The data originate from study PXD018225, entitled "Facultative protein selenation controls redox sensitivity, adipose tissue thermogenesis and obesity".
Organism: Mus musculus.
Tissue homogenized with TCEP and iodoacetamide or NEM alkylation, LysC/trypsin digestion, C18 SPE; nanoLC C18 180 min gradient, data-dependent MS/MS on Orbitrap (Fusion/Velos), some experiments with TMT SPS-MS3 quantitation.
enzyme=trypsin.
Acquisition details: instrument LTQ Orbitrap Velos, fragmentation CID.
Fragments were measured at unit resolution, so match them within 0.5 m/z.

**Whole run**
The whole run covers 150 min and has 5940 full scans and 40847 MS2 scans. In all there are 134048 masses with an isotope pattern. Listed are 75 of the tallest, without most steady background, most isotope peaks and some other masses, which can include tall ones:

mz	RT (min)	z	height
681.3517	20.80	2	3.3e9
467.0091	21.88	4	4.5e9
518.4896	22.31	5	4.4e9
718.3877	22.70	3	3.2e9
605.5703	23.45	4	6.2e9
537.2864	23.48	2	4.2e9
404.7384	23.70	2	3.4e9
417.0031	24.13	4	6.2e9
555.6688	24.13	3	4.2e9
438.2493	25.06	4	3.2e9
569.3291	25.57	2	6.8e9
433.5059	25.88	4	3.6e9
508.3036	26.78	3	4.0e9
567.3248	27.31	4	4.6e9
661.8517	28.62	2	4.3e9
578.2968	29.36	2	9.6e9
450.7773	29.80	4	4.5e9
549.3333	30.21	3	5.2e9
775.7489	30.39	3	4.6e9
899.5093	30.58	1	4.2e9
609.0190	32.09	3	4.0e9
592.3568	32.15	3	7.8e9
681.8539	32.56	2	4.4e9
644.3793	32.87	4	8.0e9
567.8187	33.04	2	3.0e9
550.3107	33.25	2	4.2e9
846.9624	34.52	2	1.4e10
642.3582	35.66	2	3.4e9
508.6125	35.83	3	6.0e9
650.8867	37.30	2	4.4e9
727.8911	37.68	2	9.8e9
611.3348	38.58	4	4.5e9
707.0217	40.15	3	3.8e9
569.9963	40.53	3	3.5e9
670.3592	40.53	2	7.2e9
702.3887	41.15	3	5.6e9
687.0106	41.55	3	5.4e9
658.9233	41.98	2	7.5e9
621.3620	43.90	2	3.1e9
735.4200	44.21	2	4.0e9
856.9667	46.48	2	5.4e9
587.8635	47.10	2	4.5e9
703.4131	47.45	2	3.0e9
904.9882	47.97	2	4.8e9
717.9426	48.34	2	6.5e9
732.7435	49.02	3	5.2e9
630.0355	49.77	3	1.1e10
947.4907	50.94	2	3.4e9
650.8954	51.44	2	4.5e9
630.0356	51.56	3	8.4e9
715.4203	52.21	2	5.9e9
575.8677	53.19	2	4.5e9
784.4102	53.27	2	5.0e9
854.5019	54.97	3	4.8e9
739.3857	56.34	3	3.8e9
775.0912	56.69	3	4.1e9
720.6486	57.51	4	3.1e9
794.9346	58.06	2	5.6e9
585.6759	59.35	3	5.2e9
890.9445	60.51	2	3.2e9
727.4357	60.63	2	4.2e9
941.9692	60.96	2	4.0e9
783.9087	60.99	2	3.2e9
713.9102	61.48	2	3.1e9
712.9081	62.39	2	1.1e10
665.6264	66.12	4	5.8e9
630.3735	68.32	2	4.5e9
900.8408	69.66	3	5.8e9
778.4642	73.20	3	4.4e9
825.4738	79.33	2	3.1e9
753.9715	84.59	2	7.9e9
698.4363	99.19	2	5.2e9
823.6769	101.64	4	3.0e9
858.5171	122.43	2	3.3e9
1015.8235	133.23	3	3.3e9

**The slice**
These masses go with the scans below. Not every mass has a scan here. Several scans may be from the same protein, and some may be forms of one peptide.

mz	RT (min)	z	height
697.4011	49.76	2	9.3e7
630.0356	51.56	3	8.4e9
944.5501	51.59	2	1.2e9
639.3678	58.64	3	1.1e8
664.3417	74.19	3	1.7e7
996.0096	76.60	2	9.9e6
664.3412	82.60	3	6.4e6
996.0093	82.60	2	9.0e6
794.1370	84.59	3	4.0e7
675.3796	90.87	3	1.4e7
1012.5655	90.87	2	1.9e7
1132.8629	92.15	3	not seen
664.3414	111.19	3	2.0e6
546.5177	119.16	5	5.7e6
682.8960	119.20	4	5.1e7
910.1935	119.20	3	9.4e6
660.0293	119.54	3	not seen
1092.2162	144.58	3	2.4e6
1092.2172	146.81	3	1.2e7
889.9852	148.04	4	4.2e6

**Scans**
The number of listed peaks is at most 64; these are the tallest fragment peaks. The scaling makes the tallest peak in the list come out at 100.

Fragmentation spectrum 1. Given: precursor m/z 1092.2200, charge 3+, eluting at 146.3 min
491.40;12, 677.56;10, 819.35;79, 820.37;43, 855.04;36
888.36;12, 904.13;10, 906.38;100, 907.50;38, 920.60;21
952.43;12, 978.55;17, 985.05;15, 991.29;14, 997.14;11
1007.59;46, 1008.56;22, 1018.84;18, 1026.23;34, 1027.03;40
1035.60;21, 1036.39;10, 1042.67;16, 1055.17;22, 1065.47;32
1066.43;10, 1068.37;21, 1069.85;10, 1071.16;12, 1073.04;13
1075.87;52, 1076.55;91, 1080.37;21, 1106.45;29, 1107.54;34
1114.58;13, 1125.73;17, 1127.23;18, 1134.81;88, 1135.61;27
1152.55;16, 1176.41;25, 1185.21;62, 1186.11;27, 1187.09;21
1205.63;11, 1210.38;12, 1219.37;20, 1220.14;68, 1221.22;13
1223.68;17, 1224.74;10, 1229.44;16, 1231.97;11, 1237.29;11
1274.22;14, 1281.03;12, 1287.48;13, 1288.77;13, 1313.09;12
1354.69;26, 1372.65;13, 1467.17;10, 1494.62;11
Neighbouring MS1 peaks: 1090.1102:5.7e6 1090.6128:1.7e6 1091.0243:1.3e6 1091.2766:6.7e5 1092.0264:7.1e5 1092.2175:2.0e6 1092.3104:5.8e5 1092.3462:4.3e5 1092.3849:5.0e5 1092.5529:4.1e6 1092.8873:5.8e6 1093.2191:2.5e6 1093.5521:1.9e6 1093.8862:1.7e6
Fragment ions: 819.35 -> y7, 906.38 -> y8 +S, 1007.59 -> y9 +T, 1106.45 -> y10 +V, 1026.23 -> y16++, 952.43 -> b6, 1065.47 -> b7 +L, 1152.55 -> b8 +S, 1223.68 -> b9 +A, 1354.69 -> b10 +M, 855.04 -> b11++ +K(+226.08), 920.60 -> b12++ +M, 985.05 -> b13++ +E, 1035.60 -> b14++ +T, 1134.81 -> b16++ +VV, 1185.21 -> b17++ +T, 888.36 -> y8-H2O, 1125.73 -> b16-H2O++, 1205.63 -> y11 or b9-H2O, 1494.62 -> y24++ or b23++, 820.37 -> y7 isotope, 907.50 -> y8 isotope, 1008.56 -> y9 isotope, 1066.43 -> b7 isotope, 1224.74 -> b9 isotope
Top candidate: (+229.16)-GQPLC(+125.05)VLSAMK(+226.08)METVVTSPM(+15.99)EGTIR (confidence 0.75) / (+229.16)-GQPLC(+125.05)VLSAMK(+226.08)METVVTSP(+15.99)MEGTIR (confidence 0.15)
These differ only in where the modification sits.
Protein: Pyruvate carboxylase, mitochondrial (Pc, Q05920)

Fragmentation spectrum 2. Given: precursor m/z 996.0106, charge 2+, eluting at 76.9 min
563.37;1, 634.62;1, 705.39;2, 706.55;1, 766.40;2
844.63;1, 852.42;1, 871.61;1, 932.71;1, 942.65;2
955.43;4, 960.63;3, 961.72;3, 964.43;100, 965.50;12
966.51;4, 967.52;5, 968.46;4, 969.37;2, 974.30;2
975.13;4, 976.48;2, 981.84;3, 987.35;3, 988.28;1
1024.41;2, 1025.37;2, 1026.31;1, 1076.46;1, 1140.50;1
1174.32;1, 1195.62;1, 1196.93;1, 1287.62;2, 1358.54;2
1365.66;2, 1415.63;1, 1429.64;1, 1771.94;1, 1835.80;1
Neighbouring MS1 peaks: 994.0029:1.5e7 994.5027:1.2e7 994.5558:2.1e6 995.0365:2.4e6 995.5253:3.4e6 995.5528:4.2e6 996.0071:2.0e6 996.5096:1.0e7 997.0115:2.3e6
Fragment ions: 967.52 -> b7, 968.46 -> b7 isotope
Top candidate: (+229.16)-GLYAAFDC(+125.05)TATM(+15.99)K(+229.16) (confidence 0.90)
Protein: Pyruvate carboxylase, mitochondrial (Pc, Q05920)

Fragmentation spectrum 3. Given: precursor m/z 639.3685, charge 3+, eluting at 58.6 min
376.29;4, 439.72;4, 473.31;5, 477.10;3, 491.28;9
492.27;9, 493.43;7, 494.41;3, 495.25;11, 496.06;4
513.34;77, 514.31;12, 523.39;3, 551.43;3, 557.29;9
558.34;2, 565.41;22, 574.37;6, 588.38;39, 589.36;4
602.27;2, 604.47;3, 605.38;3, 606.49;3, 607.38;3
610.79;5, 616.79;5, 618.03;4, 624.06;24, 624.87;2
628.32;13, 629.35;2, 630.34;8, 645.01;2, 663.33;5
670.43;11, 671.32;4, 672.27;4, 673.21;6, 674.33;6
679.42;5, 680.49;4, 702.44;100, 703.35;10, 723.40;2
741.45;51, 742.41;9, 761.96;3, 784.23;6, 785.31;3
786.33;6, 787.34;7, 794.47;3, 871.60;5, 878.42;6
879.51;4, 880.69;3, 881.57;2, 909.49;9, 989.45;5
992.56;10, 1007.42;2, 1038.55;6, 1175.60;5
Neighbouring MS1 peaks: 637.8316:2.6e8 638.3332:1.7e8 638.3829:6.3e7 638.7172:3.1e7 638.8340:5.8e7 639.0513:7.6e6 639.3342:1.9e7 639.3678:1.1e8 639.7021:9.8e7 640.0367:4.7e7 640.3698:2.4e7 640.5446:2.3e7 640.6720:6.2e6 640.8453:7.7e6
Fragment ions: 513.34 -> y4, 628.32 -> y5 +D, 878.42 -> y7 +HL, 439.72 -> y7++, 1007.42 -> y8 +T(+27.99), 624.06 -> y11++ +APA, 794.47 -> y14++ +VEI, 557.29 -> b3 +(+229.16)-VVE, 670.43 -> b4 +I, 909.49 -> b7 +APA, 1038.55 -> b8 +T(+27.99), 645.01 -> b10++ +HL, 702.44 -> b11++ +D, 871.60 -> b14++ +PQL, 495.25 -> y4-H2O or y8-H2O++, 588.38 -> y10++ or b9++, 741.45 -> y6 or b5, 514.31 -> y4 isotope, 558.34 -> b3 isotope, 629.35 -> y5 isotope, 879.51 -> y7 isotope
Top candidate: (+229.16)-VVEIAPAT(+27.99)HLDPQLR (confidence 0.90)
Protein: Pyruvate carboxylase, mitochondrial (Pc, Q05920)

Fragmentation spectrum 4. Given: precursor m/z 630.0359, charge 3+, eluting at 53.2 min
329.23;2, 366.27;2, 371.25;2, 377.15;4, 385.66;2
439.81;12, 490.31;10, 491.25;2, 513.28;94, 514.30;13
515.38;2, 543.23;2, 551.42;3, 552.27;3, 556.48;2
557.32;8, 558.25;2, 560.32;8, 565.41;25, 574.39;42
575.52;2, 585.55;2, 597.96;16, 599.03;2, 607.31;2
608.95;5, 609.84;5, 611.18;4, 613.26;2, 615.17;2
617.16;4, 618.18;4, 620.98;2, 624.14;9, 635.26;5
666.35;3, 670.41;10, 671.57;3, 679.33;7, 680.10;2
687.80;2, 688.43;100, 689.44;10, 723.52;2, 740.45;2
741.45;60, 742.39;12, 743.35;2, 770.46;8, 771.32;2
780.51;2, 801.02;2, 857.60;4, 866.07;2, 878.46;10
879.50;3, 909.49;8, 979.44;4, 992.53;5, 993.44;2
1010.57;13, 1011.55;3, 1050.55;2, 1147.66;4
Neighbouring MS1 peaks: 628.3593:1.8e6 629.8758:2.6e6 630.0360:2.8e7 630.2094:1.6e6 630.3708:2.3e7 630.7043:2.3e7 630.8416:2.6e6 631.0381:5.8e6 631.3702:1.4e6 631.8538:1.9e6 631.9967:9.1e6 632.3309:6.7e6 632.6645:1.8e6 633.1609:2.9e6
Against scan 3, the neutral mass is about 28.00 Da lighter. Shared peaks include scan 3's b3, b4, b7, y4, y7 and y7++. Shifted by that mass, divided by the ion's charge: scan 3's b8 to 1010.57, b11++ to 688.43, b14++ to 857.60, y8 to 979.44, y11++ to 609.84.
Fragment ions: 513.28 -> y4, 878.46 -> y7 +HLD, 439.81 -> y7++, 979.44 -> y8 +T, 490.31 -> y8++, 1050.55 -> y9 +A, 609.84 -> y11++ +AP, 666.35 -> y12++ +I, 780.51 -> y14++ +VE, 329.23 -> b1 +(+229.16)-V, 557.32 -> b3 +VE, 670.41 -> b4 +I, 909.49 -> b7 +APA, 1010.57 -> b8 +T, 688.43 -> b11++ +HLD, 801.02 -> b13++ +PQ, 857.60 -> b14++ +L, 992.53 -> b8-H2O, 679.33 -> b11-H2O++, 565.41 -> b9-H2O++ or y10-H2O++, 574.39 -> y10++ or b9++, 741.45 -> b5 or y6, 624.14 -> precursor-H2O+++, 514.30 -> y4 isotope, 558.25 -> b3 isotope, 671.57 -> b4 isotope, 879.50 -> y7 isotope, 993.44 -> b8-H2O isotope, 1011.55 -> b8 isotope
Top candidate: (+229.16)-VVEIAPATHLDPQLR (confidence 0.99)
Protein: Pyruvate carboxylase, mitochondrial (Pc, Q05920)

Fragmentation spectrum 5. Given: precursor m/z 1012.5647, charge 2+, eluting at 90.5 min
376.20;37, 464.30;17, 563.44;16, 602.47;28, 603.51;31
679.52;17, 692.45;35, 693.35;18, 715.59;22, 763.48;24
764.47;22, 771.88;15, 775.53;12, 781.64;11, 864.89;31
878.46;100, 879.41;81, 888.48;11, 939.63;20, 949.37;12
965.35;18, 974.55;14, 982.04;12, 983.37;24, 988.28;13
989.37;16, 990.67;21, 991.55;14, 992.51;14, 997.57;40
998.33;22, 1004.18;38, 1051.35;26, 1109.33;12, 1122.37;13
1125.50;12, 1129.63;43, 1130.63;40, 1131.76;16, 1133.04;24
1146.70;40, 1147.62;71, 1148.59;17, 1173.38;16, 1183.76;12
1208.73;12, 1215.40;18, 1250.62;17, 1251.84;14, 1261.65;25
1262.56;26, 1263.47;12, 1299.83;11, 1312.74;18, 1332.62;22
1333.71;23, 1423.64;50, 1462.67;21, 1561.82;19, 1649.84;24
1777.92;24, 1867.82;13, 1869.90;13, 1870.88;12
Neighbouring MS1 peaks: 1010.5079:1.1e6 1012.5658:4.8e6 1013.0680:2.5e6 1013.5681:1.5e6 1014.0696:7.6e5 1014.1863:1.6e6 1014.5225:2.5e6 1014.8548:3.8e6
Fragment ions: 376.20 -> y1 +K(+229.16), 602.47 -> y3 +LI, 1146.70 -> y8, 1261.65 -> y9 +N(+0.98), 1332.62 -> y10 +A, 464.30 -> b2 +(+229.16)-AY, 563.44 -> b3 +V, 692.45 -> b4 +E, 763.48 -> b5 +A, 878.46 -> b6 +N(+0.98), 1250.62 -> b9 +QML, 1129.63 -> y8-NH3, 693.35 -> b4 isotope, 1333.71 -> y10 isotope
Top candidate: (+229.16)-AYVEAN(+0.98)QMLGDLIK(+229.16) (confidence 0.95)
Protein: Pyruvate carboxylase, mitochondrial (Pc, Q05920)

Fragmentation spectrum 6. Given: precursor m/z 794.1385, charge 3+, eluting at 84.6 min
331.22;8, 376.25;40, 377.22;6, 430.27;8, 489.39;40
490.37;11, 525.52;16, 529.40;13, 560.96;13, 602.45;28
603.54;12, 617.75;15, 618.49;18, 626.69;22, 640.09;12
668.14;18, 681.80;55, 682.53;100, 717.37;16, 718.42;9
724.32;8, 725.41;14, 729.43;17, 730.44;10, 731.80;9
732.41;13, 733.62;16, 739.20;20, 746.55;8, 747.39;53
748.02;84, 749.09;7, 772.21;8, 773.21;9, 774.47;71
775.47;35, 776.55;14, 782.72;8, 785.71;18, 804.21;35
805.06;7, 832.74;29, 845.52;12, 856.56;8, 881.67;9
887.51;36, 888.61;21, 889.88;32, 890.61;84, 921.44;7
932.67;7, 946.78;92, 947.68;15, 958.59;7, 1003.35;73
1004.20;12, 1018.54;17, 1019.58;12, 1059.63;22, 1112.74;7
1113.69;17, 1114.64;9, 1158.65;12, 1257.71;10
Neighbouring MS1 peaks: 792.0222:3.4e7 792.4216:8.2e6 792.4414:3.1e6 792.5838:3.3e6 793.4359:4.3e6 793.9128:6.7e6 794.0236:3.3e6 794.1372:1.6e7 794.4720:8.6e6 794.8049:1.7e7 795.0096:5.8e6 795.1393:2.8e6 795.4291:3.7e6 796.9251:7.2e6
Fragment ions: 376.25 -> y1 +K(+229.16), 489.39 -> y2 +I, 602.45 -> y3 +L, 717.37 -> y4 +D, 774.47 -> y5 +G, 887.51 -> y6 +L, 1018.54 -> y7 +M, 525.52 -> b5++, 560.96 -> b6++ +A, 617.75 -> b7++ +N, 681.80 -> b8++ +Q, 747.39 -> b9++ +M, 804.21 -> b10++ +L, 832.74 -> b11++ +G, 889.88 -> b12++ +D, 946.78 -> b13++ +L, 1003.35 -> b14++ +I, 377.22 -> y1 isotope, 490.37 -> y2 isotope, 603.54 -> y3 isotope, 718.42 -> y4 isotope, 775.47 -> y5 isotope, 888.61 -> y6 isotope, 1019.58 -> y7 isotope
Top candidate: (+229.16)-K(+229.16)AYVEANQMLGDLIK(+229.16) (confidence 0.99)
Protein: Pyruvate carboxylase, mitochondrial (Pc, Q05920)

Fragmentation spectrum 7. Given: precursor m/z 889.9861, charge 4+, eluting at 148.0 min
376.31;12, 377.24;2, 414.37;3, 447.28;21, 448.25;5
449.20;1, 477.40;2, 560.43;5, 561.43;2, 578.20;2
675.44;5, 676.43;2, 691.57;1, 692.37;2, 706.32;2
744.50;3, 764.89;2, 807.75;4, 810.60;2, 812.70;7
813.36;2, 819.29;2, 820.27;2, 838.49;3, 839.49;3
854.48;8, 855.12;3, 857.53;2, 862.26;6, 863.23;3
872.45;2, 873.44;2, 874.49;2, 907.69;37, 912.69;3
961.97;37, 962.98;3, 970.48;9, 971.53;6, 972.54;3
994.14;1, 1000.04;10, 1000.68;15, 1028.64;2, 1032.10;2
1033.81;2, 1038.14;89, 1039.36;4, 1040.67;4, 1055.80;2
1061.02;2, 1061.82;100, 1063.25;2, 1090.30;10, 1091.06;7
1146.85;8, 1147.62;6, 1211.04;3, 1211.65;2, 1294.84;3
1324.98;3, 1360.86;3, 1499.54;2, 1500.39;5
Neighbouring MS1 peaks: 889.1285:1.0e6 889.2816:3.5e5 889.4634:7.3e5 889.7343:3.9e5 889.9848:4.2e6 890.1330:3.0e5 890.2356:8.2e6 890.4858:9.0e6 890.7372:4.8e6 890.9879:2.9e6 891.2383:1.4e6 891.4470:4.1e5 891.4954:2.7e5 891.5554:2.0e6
Fragment ions: 376.31 -> y1 +K(+229.16), 447.28 -> y2 +A, 560.43 -> y3 +I, 675.44 -> y4 +D, 838.49 -> y5 +Y, 414.37 -> b2 +(+229.16)-AL, 857.53 -> b7, 970.48 -> b8 +L, 912.69 -> b16++, 1040.67 -> b18++ +QQ, 1090.30 -> b19++ +V, 1146.85 -> b20++ +I, 377.24 -> y1 isotope, 448.25 -> y2 isotope, 561.43 -> y3 isotope, 676.43 -> y4 isotope, 971.53 -> b8 isotope
Top candidate: (+229.16)-ALPGDSSLPTDVQLVTQQVIQC(+125.05)AYDIAK(+229.16) (confidence 0.90)
Protein: ARF GTPase-activating protein GIT2 (Git2, Q9JLQ2)

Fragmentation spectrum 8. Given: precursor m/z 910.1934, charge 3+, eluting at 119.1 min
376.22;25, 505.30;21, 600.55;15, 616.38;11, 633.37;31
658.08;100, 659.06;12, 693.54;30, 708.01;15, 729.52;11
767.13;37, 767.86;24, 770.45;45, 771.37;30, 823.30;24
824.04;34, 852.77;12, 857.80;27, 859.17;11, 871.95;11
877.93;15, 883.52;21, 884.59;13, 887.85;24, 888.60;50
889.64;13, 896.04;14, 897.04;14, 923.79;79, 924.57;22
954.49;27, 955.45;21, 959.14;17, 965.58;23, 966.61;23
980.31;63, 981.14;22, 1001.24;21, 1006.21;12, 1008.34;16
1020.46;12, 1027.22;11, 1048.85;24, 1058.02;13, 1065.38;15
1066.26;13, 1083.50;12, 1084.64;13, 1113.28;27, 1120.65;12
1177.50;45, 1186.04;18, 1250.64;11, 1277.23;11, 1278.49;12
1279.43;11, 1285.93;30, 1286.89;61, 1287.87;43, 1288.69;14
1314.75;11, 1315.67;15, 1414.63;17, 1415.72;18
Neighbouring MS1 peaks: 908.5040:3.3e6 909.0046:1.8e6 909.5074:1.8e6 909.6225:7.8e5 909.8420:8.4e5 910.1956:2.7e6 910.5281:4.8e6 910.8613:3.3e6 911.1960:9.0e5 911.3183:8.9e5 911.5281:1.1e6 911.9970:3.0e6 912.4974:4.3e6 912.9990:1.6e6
Fragment ions: 376.22 -> y1 +K(+229.16), 505.30 -> y2 +E, 633.37 -> y3 +Q, 770.45 -> y4 +H, 883.52 -> y5 +L, 954.49 -> y6 +A, 1083.50 -> y7 +E, 1414.63 -> y10 +AFI, 708.01 -> y10++, 1065.38 -> y14++, 1186.04 -> y16++ +IQ, 729.52 -> b4, 1314.75 -> b7 +K(+229.16)LD, 658.08 -> b7++, 693.54 -> b8++ +A, 767.13 -> b9++ +F, 887.85 -> b11++ +IE, 923.79 -> b12++ +A, 980.31 -> b13++ +L, 1048.85 -> b14++ +H, 1177.50 -> b16++ +QE, 600.55 -> b6++ or b3, 884.59 -> y5 isotope, 1415.72 -> y10 isotope
Top candidate: (+229.16)-EIQEK(+229.16)LDAFIEALHQEK(+229.16) (confidence 0.99)
Protein: Dynamin-like GTPase OPA1, mitochondrial (Opa1, P58281)

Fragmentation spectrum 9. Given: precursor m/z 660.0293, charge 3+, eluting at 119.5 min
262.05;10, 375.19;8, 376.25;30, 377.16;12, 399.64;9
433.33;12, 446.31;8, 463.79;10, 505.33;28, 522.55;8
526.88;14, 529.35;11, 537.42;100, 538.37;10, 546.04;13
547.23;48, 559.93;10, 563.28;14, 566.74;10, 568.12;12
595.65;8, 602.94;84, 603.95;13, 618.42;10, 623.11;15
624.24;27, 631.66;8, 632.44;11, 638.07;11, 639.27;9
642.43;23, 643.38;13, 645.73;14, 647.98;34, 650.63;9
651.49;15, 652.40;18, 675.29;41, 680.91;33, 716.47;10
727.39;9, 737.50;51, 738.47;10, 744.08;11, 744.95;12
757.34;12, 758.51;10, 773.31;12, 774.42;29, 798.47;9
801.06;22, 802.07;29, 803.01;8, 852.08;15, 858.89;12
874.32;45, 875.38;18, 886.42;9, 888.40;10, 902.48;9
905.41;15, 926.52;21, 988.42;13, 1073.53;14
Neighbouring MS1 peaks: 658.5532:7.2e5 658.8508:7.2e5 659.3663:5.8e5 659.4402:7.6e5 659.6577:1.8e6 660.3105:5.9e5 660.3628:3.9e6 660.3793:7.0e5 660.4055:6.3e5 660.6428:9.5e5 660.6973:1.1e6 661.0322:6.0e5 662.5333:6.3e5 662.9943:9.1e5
Fragment ions: 262.05 -> y2 +SR, 375.19 -> y3 +L, 547.23 -> y5 +N(+0.98)G, 675.29 -> y6 +Q, 774.42 -> y7 +V, 905.41 -> y8 +M, 526.88 -> y9++ +F, 727.39 -> b5, 798.47 -> b6 +A, 926.52 -> b7 +Q, 1073.53 -> b8 +F, 537.42 -> b8++, 602.94 -> b9++ +M, 652.40 -> b10++ +V, 716.47 -> b11++ +Q, 858.89 -> b14++ +N(+0.98)GL, 902.48 -> b15++ +S, 757.34 -> y7-NH3, 888.40 -> y8-NH3
Top candidate: (+229.16)-IVGDLAQFMVQN(+0.98)GLSR (confidence 0.80) / (+229.16)-IVGDLAQFMVQ(+0.98)NGLSR (confidence 0.05)
These differ only in where the modification sits.
Protein: Pyruvate carboxylase, mitochondrial (Pc, Q05920)

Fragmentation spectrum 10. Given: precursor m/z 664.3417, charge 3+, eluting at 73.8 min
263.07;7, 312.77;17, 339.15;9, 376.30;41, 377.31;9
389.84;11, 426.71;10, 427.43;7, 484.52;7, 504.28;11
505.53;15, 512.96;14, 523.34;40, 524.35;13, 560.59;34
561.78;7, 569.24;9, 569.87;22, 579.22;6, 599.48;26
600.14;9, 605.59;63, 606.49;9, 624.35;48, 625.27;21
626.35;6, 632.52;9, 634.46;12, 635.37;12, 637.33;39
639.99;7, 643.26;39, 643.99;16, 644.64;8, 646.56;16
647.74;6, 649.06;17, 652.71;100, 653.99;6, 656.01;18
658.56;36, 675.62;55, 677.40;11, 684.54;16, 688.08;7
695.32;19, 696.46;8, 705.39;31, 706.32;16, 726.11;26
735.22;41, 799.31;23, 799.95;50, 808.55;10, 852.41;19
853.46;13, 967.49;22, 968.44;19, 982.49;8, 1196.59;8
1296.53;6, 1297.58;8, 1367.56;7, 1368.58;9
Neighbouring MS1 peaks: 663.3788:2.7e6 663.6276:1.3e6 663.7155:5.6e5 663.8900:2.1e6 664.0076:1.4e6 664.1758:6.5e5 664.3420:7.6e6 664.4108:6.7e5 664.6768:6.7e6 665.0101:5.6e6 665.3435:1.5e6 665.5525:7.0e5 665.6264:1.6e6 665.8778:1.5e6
Fragment ions: 376.30 -> y1 +K(+229.16), 523.34 -> y2 +M(+15.99), 624.35 -> y3 +T, 312.77 -> y3++, 695.32 -> y4 +A, 512.96 -> y6++ +C(+125.05)T, 643.99 -> y8++ +FD, 634.46 -> b4, 705.39 -> b5 +A, 852.41 -> b6 +F, 426.71 -> b6++, 967.49 -> b7 +D, 484.52 -> b7++, 1296.53 -> b9 +C(+125.05)T, 649.06 -> b9++, 1367.56 -> b10 +A, 684.54 -> b10++, 735.22 -> b11++ +T, 808.55 -> b12++ +M(+15.99), 639.99 -> b9-H2O++, 675.62 -> b10-H2O++, 726.11 -> b11-H2O++, 799.31 -> b12-H2O++, 677.40 -> y4-H2O or a5, 658.56 -> precursor-H2O+++, 377.31 -> y1 isotope, 524.35 -> y2 isotope, 625.27 -> y3 isotope, 696.46 -> y4 isotope, 706.32 -> b5 isotope
Top candidate: (+229.16)-GLYAAFDC(+125.05)TATM(+15.99)K(+229.16) (confidence 0.99)
Protein: Pyruvate carboxylase, mitochondrial (Pc, Q05920)

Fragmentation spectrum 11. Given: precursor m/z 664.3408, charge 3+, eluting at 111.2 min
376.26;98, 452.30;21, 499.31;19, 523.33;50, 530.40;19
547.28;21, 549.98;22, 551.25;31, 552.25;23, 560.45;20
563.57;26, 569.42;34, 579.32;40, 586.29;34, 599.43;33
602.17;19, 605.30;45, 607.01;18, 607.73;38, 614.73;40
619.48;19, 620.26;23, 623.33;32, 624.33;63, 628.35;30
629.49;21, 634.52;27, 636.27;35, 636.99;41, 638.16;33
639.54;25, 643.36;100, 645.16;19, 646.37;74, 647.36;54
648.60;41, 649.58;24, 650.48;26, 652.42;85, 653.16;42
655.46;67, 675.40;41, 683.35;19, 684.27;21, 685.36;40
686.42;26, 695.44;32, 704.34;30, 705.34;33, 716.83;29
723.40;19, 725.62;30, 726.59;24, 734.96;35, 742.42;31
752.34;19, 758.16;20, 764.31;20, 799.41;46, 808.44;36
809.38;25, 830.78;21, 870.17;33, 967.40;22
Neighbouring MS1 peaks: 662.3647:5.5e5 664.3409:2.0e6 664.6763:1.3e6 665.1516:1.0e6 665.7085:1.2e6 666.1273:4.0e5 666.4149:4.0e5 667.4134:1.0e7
Same precursor as scan 10, but 37 min later. Shared peaks include scan 10's b7, b10++, b11++, b12++, y1, y2, y3 and y4.
Fragment ions: 376.26 -> y1 +K(+229.16), 523.33 -> y2 +M(+15.99), 624.33 -> y3 +T, 695.44 -> y4 +A, 634.52 -> b4, 705.34 -> b5 +A, 967.40 -> b7 +FD, 684.27 -> b10++ +C(+125.05)TA, 734.96 -> b11++ +T, 808.44 -> b12++ +M(+15.99)
Top candidate: (+229.16)-GLYAAFDC(+125.05)TATM(+15.99)K(+229.16) (confidence 0.99)
Protein: Pyruvate carboxylase, mitochondrial (Pc, Q05920)

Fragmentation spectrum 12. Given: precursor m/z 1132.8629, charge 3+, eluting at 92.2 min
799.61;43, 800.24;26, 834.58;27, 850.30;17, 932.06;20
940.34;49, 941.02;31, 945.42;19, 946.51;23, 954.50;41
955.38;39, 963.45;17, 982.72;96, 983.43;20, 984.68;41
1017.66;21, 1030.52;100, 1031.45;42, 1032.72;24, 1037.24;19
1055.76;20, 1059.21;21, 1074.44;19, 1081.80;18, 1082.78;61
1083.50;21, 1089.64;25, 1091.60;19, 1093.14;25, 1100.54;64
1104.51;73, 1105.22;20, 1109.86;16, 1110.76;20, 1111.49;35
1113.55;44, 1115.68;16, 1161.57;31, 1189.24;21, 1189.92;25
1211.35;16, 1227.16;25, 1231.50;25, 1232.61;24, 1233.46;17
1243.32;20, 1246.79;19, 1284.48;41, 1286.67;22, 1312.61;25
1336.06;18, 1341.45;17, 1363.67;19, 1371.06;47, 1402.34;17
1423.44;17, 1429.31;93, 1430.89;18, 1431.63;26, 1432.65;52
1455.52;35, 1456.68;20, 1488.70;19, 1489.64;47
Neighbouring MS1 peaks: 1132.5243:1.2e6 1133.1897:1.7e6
Fragment ions: 945.42 -> y7, 799.61 -> y14++, 982.72 -> y18++, 1082.78 -> y20++ +SI, 1189.24 -> y23++ +GGV, 1231.50 -> b10, 1431.63 -> b12 +SI, 1488.70 -> b13 +G, 1110.76 -> b21++, 1429.31 -> b26++
Top candidate: (+229.16)-GWSGNTWGGVSIGPPDPGPNGETYEDFDTR picked at isotope +2 (confidence 0.50) / (+229.16)-GWSGNTWGGVSIGPPDPGPN(+0.98)GETYEDFDTR picked at isotope +1 (confidence 0.10)
The extra dalton could be deamidation or an isotope peak.
Protein: Small ribosomal subunit protein uS5m (Mrps5, Q99N87), if the peptide is right

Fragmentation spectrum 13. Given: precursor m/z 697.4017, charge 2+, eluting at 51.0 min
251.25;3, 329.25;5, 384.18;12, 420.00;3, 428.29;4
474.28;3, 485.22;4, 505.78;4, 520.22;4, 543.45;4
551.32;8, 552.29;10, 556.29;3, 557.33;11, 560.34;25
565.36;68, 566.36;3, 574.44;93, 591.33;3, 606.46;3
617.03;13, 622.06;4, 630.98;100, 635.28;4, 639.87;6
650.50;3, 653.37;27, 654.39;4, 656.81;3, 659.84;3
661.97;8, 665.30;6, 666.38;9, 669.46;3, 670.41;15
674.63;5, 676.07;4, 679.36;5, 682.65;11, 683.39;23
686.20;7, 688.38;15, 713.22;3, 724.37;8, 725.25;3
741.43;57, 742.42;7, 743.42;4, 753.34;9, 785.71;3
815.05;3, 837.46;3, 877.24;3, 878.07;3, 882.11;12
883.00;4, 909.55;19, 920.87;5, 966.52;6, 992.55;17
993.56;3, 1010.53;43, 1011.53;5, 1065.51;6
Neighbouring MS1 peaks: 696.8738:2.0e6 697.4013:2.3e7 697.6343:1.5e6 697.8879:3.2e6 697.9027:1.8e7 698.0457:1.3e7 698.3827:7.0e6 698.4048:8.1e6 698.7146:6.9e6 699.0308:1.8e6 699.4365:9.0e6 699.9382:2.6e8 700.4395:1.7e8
Against scan 4, the neutral mass is about 494.30 Da lighter. Shared peaks include scan 4's b1, b3, b4, b7 and b8. Shifted by that mass: scan 4's y7 to 384.18 (y3 here), y8 to 485.22 (y4 here), y9 to 556.29 (y5 here).
Fragment ions: 384.18 -> y3 +HLD, 485.22 -> y4 +T, 556.29 -> y5 +A, 653.37 -> y6 +P, 724.37 -> y7 +A, 837.46 -> y8 +I, 966.52 -> y9 +E, 1065.51 -> y10 +V, 329.25 -> b1 +(+229.16)-V, 428.29 -> b2 +V, 557.33 -> b3 +E, 670.41 -> b4 +I, 741.43 -> b5 +A, 909.55 -> b7 +PA, 1010.53 -> b8 +T, 574.44 -> b9++ +H, 630.98 -> b10++ +L, 635.28 -> y6-H2O, 992.55 -> b8-H2O, 565.36 -> b9-H2O++, 688.38 -> precursor-H2O++, 654.39 -> y6 isotope, 725.25 -> y7 isotope, 742.42 -> b5 isotope, 993.56 -> b8-H2O isotope, 1011.53 -> b8 isotope
Top candidate: (+229.16)-VVEIAPATHLD (confidence 0.99)
Protein: Pyruvate carboxylase, mitochondrial (Pc, Q05920)

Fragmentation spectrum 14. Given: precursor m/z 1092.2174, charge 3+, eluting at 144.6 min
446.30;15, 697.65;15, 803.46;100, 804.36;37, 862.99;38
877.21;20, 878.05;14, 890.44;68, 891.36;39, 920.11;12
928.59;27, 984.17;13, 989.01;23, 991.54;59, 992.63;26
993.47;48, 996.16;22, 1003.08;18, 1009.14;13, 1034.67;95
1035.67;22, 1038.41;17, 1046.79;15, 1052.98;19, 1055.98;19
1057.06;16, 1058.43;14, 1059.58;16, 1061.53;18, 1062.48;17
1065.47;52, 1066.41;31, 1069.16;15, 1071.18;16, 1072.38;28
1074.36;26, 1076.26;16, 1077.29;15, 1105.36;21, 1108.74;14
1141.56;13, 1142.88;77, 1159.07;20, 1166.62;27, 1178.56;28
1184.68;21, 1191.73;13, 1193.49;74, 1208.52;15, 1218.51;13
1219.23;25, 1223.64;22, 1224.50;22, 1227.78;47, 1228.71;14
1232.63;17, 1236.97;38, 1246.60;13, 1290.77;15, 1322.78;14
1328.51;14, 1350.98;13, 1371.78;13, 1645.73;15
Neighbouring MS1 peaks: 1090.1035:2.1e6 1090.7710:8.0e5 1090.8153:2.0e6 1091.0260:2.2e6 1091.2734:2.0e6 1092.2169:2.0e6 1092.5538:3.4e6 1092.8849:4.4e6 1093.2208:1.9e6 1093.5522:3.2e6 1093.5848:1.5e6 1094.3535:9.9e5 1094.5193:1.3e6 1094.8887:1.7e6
Fragment ions: 446.30 -> y4, 803.46 -> y7 +PME, 890.44 -> y8 +S, 991.54 -> y9 +T, 1290.77 -> y12 +TVV, 1065.47 -> b7, 1223.64 -> b9 +SA, 862.99 -> b11++ +M(+15.99)K(+226.08), 928.59 -> b12++ +M, 993.47 -> b13++ +E, 1142.88 -> b16++ +TVV, 1193.49 -> b17++ +T, 1236.97 -> b18++ +S, 1350.98 -> b20++ +PM, 984.17 -> b13-H2O++, 1034.67 -> b14-H2O++, 1227.78 -> b18-H2O++, 804.36 -> y7 isotope, 891.36 -> y8 isotope, 992.63 -> y9 isotope, 1066.41 -> b7 isotope
Top candidate: (+229.16)-GQPLC(+125.05)VLSAM(+15.99)K(+226.08)METVVTSPMEGTIR (confidence 0.35)
Protein: Pyruvate carboxylase, mitochondrial (Pc, Q05920), if the peptide is right

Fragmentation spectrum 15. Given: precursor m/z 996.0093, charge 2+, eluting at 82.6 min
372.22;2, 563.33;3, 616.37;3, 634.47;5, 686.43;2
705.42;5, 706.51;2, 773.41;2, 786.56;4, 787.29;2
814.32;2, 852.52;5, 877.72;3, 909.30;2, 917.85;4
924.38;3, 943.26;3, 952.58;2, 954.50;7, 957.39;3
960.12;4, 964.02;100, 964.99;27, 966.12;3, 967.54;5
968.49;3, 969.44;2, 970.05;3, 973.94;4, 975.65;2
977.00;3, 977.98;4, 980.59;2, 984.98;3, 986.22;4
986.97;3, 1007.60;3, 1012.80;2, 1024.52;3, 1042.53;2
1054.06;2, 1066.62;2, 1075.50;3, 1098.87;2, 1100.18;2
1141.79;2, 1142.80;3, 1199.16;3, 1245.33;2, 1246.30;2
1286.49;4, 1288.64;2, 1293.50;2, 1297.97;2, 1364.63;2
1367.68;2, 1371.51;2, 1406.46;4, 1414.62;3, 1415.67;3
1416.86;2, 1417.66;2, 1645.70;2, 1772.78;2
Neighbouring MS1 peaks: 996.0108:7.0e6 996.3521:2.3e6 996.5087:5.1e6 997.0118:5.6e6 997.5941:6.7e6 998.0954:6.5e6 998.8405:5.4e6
The same neutral mass as scan 10, in a different charge state, but 9 min later. The peaks in common include that scan's b4, b5, b6, b7 and b10.
Fragment ions: 1024.52 -> y6, 563.33 -> b3 +(+229.16)-GLY, 634.47 -> b4 +A, 705.42 -> b5 +A, 852.52 -> b6 +F, 967.54 -> b7 +D, 1367.68 -> b10 +C(+125.05)TA, 616.37 -> b4-H2O, 986.97 -> precursor-H2O++, 706.51 -> b5 isotope, 968.49 -> b7 isotope
Top candidate: (+229.16)-GLYAAFDC(+125.05)TATM(+15.99)K(+229.16) (confidence 0.90)
Protein: Pyruvate carboxylase, mitochondrial (Pc, Q05920)

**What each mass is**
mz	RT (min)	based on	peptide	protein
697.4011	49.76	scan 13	(+229.16)-VVEIAPATHLD	Pc
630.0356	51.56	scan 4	(+229.16)-VVEIAPATHLDPQLR	Pc
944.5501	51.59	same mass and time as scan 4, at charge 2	(+229.16)-VVEIAPATHLDPQLR	Pc
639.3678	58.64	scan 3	(+229.16)-VVEIAPAT(+27.99)HLDPQLR	Pc
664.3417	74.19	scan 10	(+229.16)-GLYAAFDC(+125.05)TATM(+15.99)K(+229.16)	Pc
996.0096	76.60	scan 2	(+229.16)-GLYAAFDC(+125.05)TATM(+15.99)K(+229.16)	Pc
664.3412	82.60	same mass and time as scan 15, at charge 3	(+229.16)-GLYAAFDC(+125.05)TATM(+15.99)K(+229.16)	Pc
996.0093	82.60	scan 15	(+229.16)-GLYAAFDC(+125.05)TATM(+15.99)K(+229.16)	Pc
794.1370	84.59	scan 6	(+229.16)-K(+229.16)AYVEANQMLGDLIK(+229.16)	Pc
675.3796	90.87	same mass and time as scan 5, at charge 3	(+229.16)-AYVEAN(+0.98)QMLGDLIK(+229.16)	Pc
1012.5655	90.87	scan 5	(+229.16)-AYVEAN(+0.98)QMLGDLIK(+229.16)	Pc
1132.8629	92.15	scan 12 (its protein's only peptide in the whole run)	(+229.16)-GWSGNTWGGVSIGPPDPGPNGETYEDFDTR picked at isotope +2 (only a guess)	Mrps5, if the peptide is right (rests on one peptide)
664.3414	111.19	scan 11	(+229.16)-GLYAAFDC(+125.05)TATM(+15.99)K(+229.16)	Pc
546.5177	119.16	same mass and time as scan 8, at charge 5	(+229.16)-EIQEK(+229.16)LDAFIEALHQEK(+229.16)	Opa1
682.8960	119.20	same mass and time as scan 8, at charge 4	(+229.16)-EIQEK(+229.16)LDAFIEALHQEK(+229.16)	Opa1
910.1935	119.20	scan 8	(+229.16)-EIQEK(+229.16)LDAFIEALHQEK(+229.16)	Opa1
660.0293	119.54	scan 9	(+229.16)-IVGDLAQFMVQN(+0.98)GLSR (site uncertain)	Pc
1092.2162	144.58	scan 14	(+229.16)-GQPLC(+125.05)VLSAM(+15.99)K(+226.08)METVVTSPMEGTIR (only a guess)	Pc, if the peptide is right
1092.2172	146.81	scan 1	(+229.16)-GQPLC(+125.05)VLSAMK(+226.08)METVVTSPM(+15.99)EGTIR (site uncertain)	Pc
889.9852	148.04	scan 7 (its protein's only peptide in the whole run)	(+229.16)-ALPGDSSLPTDVQLVTQQVIQC(+125.05)AYDIAK(+229.16)	Git2 (rests on one peptide)

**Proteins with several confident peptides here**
- Scans 1, 2, 3, 4, 5, 6, 9, 10, 11, 13 and 15: 7 peptides of Pyruvate carboxylase, mitochondrial (Pc, Q05920). These scans cover residues 274-288, 843-855, 892-906, 913-928 and 1134-1158 of its 1178 residues. Scan 14 may belong here too.